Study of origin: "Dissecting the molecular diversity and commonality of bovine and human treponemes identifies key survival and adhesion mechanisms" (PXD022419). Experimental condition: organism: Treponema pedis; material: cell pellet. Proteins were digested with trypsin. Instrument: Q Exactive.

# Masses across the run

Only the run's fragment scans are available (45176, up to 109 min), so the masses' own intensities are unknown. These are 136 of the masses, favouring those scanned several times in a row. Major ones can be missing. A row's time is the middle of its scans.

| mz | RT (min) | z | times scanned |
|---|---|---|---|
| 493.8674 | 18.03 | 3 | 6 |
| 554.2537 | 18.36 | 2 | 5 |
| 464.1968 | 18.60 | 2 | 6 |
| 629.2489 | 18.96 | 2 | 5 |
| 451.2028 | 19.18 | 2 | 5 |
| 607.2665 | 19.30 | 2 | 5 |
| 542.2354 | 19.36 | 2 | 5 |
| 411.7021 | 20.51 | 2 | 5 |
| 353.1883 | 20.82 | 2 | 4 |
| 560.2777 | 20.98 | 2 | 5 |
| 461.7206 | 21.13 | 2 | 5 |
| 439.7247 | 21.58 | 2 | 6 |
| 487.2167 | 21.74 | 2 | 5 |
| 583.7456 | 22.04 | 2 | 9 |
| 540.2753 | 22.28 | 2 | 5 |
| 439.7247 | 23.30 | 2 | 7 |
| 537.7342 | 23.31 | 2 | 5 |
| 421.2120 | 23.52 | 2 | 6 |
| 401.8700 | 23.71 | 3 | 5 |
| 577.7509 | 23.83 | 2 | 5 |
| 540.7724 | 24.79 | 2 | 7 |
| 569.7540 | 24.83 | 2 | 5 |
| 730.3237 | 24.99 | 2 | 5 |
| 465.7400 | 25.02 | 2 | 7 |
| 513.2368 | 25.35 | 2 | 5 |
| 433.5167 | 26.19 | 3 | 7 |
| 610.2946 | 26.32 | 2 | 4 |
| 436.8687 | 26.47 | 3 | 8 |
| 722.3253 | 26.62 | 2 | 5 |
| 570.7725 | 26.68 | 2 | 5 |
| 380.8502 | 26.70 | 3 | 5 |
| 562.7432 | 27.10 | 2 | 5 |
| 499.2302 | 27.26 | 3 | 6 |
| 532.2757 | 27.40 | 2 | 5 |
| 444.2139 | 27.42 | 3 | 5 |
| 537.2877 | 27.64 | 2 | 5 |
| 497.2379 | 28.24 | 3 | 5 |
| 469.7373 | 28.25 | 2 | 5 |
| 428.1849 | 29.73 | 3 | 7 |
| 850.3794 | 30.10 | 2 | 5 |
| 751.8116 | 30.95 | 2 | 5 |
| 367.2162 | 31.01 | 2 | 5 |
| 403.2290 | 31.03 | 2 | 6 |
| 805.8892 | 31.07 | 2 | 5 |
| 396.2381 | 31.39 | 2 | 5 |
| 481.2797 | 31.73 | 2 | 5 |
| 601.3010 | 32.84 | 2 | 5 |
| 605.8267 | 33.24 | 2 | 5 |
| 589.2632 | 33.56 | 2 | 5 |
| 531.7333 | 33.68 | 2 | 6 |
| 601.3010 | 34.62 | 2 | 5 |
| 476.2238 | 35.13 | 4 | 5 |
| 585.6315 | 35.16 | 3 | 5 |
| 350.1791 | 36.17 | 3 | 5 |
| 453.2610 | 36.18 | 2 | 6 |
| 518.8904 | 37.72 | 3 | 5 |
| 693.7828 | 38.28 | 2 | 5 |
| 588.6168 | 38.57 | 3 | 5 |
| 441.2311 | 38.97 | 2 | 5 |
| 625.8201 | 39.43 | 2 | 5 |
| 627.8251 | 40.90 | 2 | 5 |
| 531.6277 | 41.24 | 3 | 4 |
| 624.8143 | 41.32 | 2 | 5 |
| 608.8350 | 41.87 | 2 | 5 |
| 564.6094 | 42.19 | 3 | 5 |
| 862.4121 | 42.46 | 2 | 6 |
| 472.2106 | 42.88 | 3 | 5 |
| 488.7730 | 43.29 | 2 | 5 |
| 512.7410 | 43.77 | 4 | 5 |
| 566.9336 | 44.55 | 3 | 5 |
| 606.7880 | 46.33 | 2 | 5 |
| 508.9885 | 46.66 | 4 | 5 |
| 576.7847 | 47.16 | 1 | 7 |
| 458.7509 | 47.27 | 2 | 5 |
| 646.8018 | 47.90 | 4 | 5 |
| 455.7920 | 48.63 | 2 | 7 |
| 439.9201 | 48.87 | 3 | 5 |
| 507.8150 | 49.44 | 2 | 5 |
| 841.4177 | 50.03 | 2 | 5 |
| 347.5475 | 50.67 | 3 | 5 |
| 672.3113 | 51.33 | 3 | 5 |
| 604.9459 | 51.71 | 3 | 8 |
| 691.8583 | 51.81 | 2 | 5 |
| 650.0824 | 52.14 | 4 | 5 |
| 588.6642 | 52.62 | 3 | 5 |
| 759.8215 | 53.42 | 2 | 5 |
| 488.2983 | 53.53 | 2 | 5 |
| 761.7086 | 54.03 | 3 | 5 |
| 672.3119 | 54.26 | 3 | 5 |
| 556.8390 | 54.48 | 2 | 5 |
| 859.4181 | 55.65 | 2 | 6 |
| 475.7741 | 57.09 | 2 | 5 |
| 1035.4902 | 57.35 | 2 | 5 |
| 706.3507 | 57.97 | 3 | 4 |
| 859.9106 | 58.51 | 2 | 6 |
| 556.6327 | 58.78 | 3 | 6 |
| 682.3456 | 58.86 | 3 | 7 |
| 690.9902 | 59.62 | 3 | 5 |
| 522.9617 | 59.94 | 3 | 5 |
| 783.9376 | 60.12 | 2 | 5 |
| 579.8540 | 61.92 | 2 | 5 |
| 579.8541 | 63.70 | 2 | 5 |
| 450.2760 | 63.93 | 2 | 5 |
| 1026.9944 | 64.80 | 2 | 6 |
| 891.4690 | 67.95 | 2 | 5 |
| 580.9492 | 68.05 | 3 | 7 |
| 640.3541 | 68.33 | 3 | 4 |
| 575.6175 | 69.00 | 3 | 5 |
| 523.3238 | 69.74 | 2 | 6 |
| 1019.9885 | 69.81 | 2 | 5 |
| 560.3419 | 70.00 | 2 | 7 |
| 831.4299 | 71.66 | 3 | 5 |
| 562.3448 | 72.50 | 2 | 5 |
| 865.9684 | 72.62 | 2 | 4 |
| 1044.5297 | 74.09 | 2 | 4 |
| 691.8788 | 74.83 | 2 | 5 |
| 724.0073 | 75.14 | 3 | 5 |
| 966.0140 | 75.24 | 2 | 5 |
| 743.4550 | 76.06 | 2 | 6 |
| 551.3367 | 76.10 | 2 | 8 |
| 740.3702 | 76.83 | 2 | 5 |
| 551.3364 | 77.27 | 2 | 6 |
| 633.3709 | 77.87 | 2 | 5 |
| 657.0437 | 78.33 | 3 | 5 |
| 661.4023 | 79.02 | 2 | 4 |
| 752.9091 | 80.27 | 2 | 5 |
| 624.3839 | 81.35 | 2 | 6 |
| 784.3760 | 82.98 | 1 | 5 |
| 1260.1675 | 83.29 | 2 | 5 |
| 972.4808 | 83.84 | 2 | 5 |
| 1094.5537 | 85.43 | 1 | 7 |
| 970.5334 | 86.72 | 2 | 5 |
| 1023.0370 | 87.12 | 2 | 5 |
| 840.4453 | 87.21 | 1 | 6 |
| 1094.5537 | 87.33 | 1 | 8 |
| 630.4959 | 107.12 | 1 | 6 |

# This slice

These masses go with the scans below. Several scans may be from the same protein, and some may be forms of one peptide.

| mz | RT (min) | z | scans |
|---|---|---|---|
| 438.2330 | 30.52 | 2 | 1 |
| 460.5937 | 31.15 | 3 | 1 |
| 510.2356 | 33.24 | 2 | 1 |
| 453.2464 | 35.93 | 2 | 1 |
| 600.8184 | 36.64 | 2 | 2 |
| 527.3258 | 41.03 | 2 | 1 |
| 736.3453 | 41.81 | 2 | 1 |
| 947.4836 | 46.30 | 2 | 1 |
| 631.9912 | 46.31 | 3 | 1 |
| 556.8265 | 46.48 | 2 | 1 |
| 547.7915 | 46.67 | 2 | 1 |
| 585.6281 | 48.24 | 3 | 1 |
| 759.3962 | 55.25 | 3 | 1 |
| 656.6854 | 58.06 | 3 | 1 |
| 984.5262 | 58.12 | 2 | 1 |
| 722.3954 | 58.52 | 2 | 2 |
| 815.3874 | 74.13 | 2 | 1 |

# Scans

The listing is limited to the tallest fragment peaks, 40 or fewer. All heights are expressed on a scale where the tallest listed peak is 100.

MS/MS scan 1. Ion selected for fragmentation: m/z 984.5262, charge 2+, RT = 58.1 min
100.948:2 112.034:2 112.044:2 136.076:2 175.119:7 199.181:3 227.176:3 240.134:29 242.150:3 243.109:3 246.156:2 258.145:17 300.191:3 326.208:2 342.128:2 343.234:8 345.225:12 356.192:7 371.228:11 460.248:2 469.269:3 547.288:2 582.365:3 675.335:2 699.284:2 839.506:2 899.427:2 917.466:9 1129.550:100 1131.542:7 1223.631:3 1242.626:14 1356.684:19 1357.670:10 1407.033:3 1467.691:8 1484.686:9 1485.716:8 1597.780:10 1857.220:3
Best match: ASVILQNLPDEIQSDVAR [confident, 99%]
Fragment annotation:
175.119  y(1)
199.181  internal IL-CO
227.176  internal IL
240.134  b(3)-H2O
242.150  internal LQ
243.109  internal QN
246.156  y(2)
258.145  b(3)
300.191  internal SVI
342.128  internal PDE
343.234  a(4)
345.225  y(3)
356.192  internal LQN
371.228  b(4)
460.248  y(4)
547.288  y(5)
675.335  y(6)
839.506  b(8)
917.466  y(8)
1129.550  y(10)
1242.626  y(11)
1356.684  y(12)
1467.691  y(13)-NH3

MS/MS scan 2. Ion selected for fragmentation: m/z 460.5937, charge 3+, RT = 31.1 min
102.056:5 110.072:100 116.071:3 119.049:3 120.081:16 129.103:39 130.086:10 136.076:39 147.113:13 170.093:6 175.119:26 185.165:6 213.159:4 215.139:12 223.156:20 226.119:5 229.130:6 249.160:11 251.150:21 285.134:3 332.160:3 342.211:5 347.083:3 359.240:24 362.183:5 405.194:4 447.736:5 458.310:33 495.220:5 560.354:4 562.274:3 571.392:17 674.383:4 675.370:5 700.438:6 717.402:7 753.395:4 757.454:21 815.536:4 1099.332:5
Best match: HLEDKGEIVIAR [confident, 99%]
Fragment annotation:
102.056  imm E
110.072  imm H
175.119  y(1)
185.165  internal IV-CO
213.159  internal IV
223.156  a(2)
229.130  y(2)-NH3
251.150  b(2)
332.160  b(6)-NH3(2+)
342.211  y(3)-NH3
359.240  y(3)
362.183  b(3)-H2O
405.194  b(7)(2+)
458.310  y(4)
495.220  b(4)
571.392  y(5)
700.438  y(6)
757.454  y(7)

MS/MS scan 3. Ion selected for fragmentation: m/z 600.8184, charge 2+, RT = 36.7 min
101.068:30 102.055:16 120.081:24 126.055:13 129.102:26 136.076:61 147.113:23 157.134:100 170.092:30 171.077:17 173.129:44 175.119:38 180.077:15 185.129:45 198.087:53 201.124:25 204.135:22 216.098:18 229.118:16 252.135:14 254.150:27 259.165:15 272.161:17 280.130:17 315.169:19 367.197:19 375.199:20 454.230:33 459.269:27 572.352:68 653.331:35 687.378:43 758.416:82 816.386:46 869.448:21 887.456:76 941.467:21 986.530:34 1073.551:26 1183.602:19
Best match: ALSIYAQSYGK [confident, 99%]
Fragment annotation:
129.102  y(1)-H2O
136.076  imm Y
147.113  y(1)
157.134  a(2)
185.129  b(2)
204.135  y(2)
254.150  b(3)-H2O
272.161  b(3)
367.197  y(3)
454.230  y(4)
653.331  y(6)
816.386  y(7)

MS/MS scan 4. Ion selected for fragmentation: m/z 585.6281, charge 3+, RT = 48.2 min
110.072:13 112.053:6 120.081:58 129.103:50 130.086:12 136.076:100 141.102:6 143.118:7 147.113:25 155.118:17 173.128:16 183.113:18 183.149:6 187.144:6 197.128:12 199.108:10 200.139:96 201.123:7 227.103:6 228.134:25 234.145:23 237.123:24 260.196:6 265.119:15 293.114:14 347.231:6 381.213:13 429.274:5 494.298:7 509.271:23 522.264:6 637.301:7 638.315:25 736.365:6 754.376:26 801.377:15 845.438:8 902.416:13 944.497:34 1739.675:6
Best match: KFYESVVTYEGAFSK [confident, 99%]
Fragment annotation:
120.081  imm F
129.103  y(1)-H2O
130.086  y(1)-NH3
136.076  imm Y
147.113  y(1)
173.128  internal VT-CO
183.113  internal VT-H2O
201.123  internal VT
234.145  y(2)
237.123  internal TY-CO
265.119  internal TY
293.114  internal YE
381.213  y(3)
509.271  y(5)
637.301  b(5)-H2O
638.315  y(6)
736.365  b(6)-H2O
754.376  b(6)
801.377  y(7)
902.416  y(8)

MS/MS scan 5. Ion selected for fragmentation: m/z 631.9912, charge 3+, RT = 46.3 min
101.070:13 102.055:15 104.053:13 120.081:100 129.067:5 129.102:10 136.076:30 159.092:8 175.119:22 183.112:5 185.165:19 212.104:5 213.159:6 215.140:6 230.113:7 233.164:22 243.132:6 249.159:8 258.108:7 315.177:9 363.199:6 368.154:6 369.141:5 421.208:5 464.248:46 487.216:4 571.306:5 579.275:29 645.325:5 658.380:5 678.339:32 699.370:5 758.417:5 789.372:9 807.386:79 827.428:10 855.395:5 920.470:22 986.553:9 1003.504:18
Best match: VLTQEQQFIEVDTTSR [confident, 99%]
Fragment annotation:
101.070  imm Q
102.055  imm E
120.081  imm F
175.119  y(1)
185.165  a(2)
212.104  internal TQ-H2O
213.159  b(2)
215.140  internal LT
230.113  internal TQ
243.132  internal IE
258.108  internal QE
363.199  y(3)
464.248  y(4)
487.216  internal TQEQ
571.306  b(5)
579.275  y(5)
678.339  y(6)
699.370  b(6)
789.372  y(7)-H2O
807.386  y(7)
827.428  b(7)
920.470  y(8)

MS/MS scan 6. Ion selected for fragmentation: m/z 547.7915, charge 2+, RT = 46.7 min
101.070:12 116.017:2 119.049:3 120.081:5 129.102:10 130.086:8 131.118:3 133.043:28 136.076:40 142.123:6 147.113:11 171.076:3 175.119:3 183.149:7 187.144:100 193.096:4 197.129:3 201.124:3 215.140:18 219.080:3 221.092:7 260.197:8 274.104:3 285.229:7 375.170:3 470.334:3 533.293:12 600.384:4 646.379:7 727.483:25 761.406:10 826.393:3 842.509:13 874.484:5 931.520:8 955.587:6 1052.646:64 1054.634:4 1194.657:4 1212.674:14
Best match: YGLDISGELK [confident, 99%]
Fragment annotation:
129.102  y(1)-H2O
130.086  y(1)-NH3
136.076  imm Y
147.113  y(1)
193.096  a(2)
221.092  b(2)
260.197  y(2)
274.104  internal SGE
533.293  y(5)
646.379  y(6)
761.406  y(7)
874.484  y(8)
931.520  y(9)
Probable co-eluting peptide: TITLC[+57.0215]PIDTRPIIK/3 at m/z 547.65, with b(2) 215.140, y(4) 470.334, y(6) 727.483, y(7) 842.509, y(9) 1052.646, y(10) 1212.674

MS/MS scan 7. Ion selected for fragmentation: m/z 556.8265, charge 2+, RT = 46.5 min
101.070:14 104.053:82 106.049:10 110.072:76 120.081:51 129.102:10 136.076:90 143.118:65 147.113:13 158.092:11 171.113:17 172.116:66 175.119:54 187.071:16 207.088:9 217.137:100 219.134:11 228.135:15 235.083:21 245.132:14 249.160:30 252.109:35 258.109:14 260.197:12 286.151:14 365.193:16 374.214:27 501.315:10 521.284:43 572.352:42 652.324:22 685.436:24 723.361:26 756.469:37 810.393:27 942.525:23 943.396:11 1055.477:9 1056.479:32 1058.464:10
Best match: GIGEAIAVNLR [confident, 99%]
Fragment annotation:
143.118  a(2)
158.092  y(1)-NH3
171.113  b(2)
175.119  y(1)
228.135  b(3)
258.109  internal GEA
501.315  y(4)
572.352  y(5)
685.436  y(6)
756.469  y(7)
Probable co-eluting peptide: MIINHNMSAMFAQR/3 at m/z 555.27, with b(2) 245.132, y(3) 374.214, y(4) 521.284, y(5) 652.324, b(6) 723.361, y(7) 810.393, y(9) 1055.477

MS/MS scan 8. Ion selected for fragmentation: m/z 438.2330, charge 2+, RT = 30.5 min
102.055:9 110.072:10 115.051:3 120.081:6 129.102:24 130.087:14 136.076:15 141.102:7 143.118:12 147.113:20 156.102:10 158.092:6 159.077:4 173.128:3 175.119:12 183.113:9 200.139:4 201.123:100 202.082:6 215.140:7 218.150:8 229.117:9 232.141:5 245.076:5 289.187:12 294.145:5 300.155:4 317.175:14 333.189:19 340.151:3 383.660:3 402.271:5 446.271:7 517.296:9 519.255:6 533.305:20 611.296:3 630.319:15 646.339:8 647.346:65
Best match: DINSLTGR [confident, 99%]
Fragment annotation:
158.092  y(1)-NH3
159.077  internal TG
175.119  y(1)
201.123  a(2)
202.082  internal NS
215.140  internal LT
229.117  b(2)
232.141  y(2)
333.189  y(3)
446.271  y(4)
533.305  y(5)
630.319  y(6)-NH3
647.346  y(6)
Probable co-eluting peptide: GGLEDIAAK/2 at m/z 437.24, with b(2) 115.051, y(1) 147.113, y(2) 218.150, y(3) 289.187, y(4) 402.271, y(5) 517.296, y(6) 646.339

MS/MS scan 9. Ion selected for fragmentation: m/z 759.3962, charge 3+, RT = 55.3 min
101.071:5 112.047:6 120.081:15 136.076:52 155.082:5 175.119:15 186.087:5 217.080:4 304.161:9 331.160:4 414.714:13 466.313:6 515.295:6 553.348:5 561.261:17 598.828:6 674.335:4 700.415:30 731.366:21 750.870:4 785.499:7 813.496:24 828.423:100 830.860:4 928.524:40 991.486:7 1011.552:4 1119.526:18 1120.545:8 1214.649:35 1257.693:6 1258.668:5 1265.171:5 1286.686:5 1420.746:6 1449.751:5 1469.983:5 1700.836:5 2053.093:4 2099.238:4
Best match: RPIVSFIDTQGAYPGLGAEER [confident, 99%]
Fragment annotation:
101.071  imm Q
120.081  imm F
136.076  imm Y
155.082  internal PG
175.119  y(1)
186.087  internal QG
217.080  internal DT
304.161  y(2)
414.714  y(8)(2+)
466.313  b(4)
515.295  b(9)(2+)
553.348  b(5)
561.261  y(5)
598.828  b(11)-H2O(2+)
700.415  b(6)
731.366  y(7)
785.499  a(7)
813.496  b(7)
828.423  y(8)
928.524  b(8)
991.486  y(9)
1011.552  b(9)-H2O
1119.526  y(11)
1214.649  b(11)

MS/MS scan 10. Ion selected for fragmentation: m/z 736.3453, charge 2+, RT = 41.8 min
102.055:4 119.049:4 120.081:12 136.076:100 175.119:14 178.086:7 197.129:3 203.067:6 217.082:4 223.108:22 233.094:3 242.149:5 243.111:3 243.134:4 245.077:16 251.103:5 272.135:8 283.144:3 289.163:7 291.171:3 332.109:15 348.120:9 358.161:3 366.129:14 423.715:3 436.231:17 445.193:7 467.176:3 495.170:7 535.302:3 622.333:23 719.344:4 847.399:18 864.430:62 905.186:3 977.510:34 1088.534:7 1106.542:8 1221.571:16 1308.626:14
Best match: YSDELQNSVFNR [confident, 99%]
Fragment annotation:
102.055  imm E
120.081  imm F
136.076  imm Y
175.119  y(1)
203.067  internal SD
217.082  internal DE-CO
223.108  a(2)
233.094  b(2)-H2O
242.149  internal LQ
243.111  internal QN
243.134  internal EL
245.077  internal DE
251.103  b(2)
272.135  y(2)-NH3
289.163  y(2)
332.109  internal SDE
348.120  b(3)-H2O
358.161  internal DEL
366.129  b(3)
423.715  y(7)-H2O(2+)
436.231  y(3)
445.193  internal SDEL
467.176  a(4)
495.170  b(4)
535.302  y(4)
622.333  y(5)
719.344  y(6)-NH3
847.399  y(7)-NH3
864.430  y(7)
977.510  y(8)
1088.534  y(9)-H2O
1106.542  y(9)
1221.571  y(10)
1308.626  y(11)

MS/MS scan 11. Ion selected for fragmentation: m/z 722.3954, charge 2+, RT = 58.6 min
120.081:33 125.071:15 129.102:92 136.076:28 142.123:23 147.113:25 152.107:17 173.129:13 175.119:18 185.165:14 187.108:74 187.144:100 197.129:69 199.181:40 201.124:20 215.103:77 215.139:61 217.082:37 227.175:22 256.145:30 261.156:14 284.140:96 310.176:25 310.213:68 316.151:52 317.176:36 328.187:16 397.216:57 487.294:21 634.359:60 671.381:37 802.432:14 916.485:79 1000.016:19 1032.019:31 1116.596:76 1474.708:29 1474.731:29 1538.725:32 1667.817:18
Best match: DVISINSLDNVVR [confident, 99%]
Fragment annotation:
175.119  y(1)
187.108  a(2)
215.103  b(2)
310.176  b(3)-H2O
316.151  internal SLD
328.187  b(3)
487.294  y(4)
802.432  y(7)
916.485  y(8)
1116.596  y(10)

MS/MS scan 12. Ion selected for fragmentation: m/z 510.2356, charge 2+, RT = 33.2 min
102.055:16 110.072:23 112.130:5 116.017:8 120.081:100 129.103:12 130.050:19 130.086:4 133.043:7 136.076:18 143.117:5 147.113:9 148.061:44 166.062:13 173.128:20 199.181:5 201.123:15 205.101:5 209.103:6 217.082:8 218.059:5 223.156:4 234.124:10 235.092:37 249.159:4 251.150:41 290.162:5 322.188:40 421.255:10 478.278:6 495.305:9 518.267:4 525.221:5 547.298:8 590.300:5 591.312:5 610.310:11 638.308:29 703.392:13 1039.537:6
Best match: IHAVGC[+57.0215]FSE [confident, 99%]
Fragment annotation:
102.055  imm E
110.072  imm H
120.081  imm F
130.050  y(1)-H2O
133.043  imm C(cam)
148.061  y(1)
209.103  internal HA
217.082  y(2)-H2O
218.059  internal GC[+57.0215]
223.156  a(2)
235.092  y(2)
251.150  b(2)
322.188  b(3)
421.255  b(4)
478.278  b(5)
610.310  a(6)
638.308  b(6)

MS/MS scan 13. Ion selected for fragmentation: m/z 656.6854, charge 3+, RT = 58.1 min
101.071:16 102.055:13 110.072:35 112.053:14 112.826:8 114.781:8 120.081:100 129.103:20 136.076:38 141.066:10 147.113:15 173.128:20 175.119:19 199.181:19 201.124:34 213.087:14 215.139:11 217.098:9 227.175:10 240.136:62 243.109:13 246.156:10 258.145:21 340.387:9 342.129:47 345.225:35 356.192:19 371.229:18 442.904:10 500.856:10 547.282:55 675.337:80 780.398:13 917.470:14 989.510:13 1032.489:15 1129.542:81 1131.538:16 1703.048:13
Same neutral mass as scan 1, in a different charge state and at about the same time. Shared peaks include scan 1's b(4), y(1), y(2), y(3), y(5), y(6), y(8) and y(10).
Best match: ASVILQNLPDEIQSDVAR [confident, 99%]
Fragment annotation:
101.071  imm Q
102.055  imm E
141.066  b(2)-H2O
175.119  y(1)
199.181  internal IL-CO
213.087  internal PD
227.175  internal IL
240.136  b(3)-H2O
243.109  internal QN
246.156  y(2)
258.145  b(3)
342.129  internal PDE
345.225  y(3)
356.192  internal LQN
371.229  b(4)
547.282  y(5)
675.337  y(6)
917.470  y(8)
1032.489  y(9)
1129.542  y(10)

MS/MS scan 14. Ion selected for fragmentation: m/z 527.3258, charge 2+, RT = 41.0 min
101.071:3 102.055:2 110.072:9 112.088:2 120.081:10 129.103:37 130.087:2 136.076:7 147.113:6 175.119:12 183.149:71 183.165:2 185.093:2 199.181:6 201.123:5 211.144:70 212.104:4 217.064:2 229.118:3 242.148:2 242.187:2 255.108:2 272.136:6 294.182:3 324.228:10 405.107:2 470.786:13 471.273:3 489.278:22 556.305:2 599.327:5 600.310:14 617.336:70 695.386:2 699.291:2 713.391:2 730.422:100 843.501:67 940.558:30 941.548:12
Best match: IPLIQTVNR [confident, 99%]
Fragment annotation:
101.071  imm Q
112.088  imm R-NH3
175.119  y(1)
183.149  a(2)
201.123  internal TV
211.144  b(2)
242.148  internal IQ
272.136  y(2)-NH3
324.228  b(3)
470.786  y(8)(2+)
489.278  y(4)
599.327  y(5)-H2O
600.310  y(5)-NH3
617.336  y(5)
713.391  y(6)-NH3
730.422  y(6)
843.501  y(7)
940.558  y(8)

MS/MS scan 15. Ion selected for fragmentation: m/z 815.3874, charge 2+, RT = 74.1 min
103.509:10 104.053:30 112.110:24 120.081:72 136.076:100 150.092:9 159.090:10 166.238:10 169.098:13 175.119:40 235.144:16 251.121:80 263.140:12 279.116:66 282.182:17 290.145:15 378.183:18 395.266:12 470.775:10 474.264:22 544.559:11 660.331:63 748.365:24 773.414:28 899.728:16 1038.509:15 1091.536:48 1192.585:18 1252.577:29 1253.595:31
Best match: MFVFEDIVMLDDR [fairly confident, 90%]
Fragment annotation:
104.053  imm M
120.081  imm F
175.119  y(1)
251.121  a(2)
279.116  b(2)
290.145  y(2)
378.183  b(3)
748.365  y(6)
1252.577  y(10)

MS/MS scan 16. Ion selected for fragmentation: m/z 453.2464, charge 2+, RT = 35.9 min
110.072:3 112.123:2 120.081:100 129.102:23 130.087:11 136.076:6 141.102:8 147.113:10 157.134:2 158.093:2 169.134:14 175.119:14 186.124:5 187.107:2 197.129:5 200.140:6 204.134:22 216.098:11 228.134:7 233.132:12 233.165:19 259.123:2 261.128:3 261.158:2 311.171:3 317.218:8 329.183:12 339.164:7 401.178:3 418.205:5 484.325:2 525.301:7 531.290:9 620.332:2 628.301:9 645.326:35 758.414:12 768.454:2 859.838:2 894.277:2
Best match: none found

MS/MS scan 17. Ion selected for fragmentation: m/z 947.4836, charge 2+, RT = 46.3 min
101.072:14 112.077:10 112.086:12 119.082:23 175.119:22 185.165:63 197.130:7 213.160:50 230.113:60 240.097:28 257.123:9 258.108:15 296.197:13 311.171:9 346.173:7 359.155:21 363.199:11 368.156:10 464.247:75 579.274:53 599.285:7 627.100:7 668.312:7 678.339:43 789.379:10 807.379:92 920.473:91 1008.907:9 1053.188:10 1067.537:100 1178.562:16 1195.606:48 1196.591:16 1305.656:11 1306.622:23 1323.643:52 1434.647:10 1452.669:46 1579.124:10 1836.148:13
Same neutral mass as scan 5, at another charge and at about the same time. Recurring here: that scan's b(2), y(1), y(3), y(4), y(5), y(6), y(7) and y(8).
Best match: VLTQEQQFIEVDTTSR [confident, 99%]
Fragment annotation:
101.072  imm Q
112.086  imm R-NH3
175.119  y(1)
185.165  a(2)
213.160  b(2)
230.113  internal TQ
240.097  internal QE-H2O
257.123  internal QQ
258.108  internal QE
296.197  b(3)-H2O
346.173  y(3)-NH3
359.155  internal TQE
363.199  y(3)
464.247  y(4)
579.274  y(5)
678.339  y(6)
789.379  y(7)-H2O
807.379  y(7)
920.473  y(8)
1067.537  y(9)
1178.562  y(10)-NH3
1195.606  y(10)
1305.656  y(11)-H2O
1306.622  y(11)-NH3
1323.643  y(11)

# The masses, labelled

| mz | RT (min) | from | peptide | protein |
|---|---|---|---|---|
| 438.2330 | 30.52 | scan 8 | DINSLTGR | a variant or close relative of Flagellar motor switch protein FliG (A0AA87TE21) |
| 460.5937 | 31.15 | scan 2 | HLEDKGEIVIAR | a variant or close relative of Flagellar motor switch protein FliG (A0AA87TE21) |
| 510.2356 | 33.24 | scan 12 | IHAVGC[+57.0215]FSE | accA |
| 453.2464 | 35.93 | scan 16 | unknown | - |
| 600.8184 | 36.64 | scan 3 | ALSIYAQSYGK | Protein HflC (S6A158) |
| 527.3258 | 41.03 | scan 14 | IPLIQTVNR | Protein HflC (S6A158) |
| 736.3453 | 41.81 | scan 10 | YSDELQNSVFNR | Protein HflC (S6A158) |
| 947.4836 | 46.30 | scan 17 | VLTQEQQFIEVDTTSR | Protein HflC (S6A158) |
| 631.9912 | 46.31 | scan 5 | VLTQEQQFIEVDTTSR | Protein HflC (S6A158) |
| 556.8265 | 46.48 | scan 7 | GIGEAIAVNLR | accA |
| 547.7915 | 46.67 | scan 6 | YGLDISGELK | accA |
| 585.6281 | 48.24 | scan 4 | KFYESVVTYEGAFSK | Protein HflC (S6A158) |
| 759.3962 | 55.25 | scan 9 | RPIVSFIDTQGAYPGLGAEER | accA |
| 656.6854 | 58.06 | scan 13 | ASVILQNLPDEIQSDVAR | Flagellar motor switch protein FliG (A0AA87TE21) |
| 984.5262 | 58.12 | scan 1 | ASVILQNLPDEIQSDVAR | Flagellar motor switch protein FliG (A0AA87TE21) |
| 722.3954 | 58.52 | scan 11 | DVISINSLDNVVR | Protein HflC (S6A158) |
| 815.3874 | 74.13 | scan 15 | MFVFEDIVMLDDR | Flagellar motor switch protein FliG (A0AA87TE21) |

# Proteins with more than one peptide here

- Scans 1, 2, 8, 13 and 15: 4 peptides of Flagellar motor switch protein FliG (HMPREF9195_02249, A0AA87TE21, Treponema medium) or of its close relatives.
- Scans 3, 4, 5, 10, 11, 14 and 17: 6 peptides of Protein HflC (TPE_2039, S6A158, Treponema pedis). These scans cover residues 76-84, 99-114, 122-136, 147-159, 231-242 and 295-305 of its 343 residues.
- Scans 6, 7, 9 and 12: 4 peptides of Acetyl-coenzyme A carboxylase carboxyl transferase subunit alpha (accA, S6A148, Treponema pedis). These scans cover residues 25-34, 144-175 and 302-310 of its 310 residues.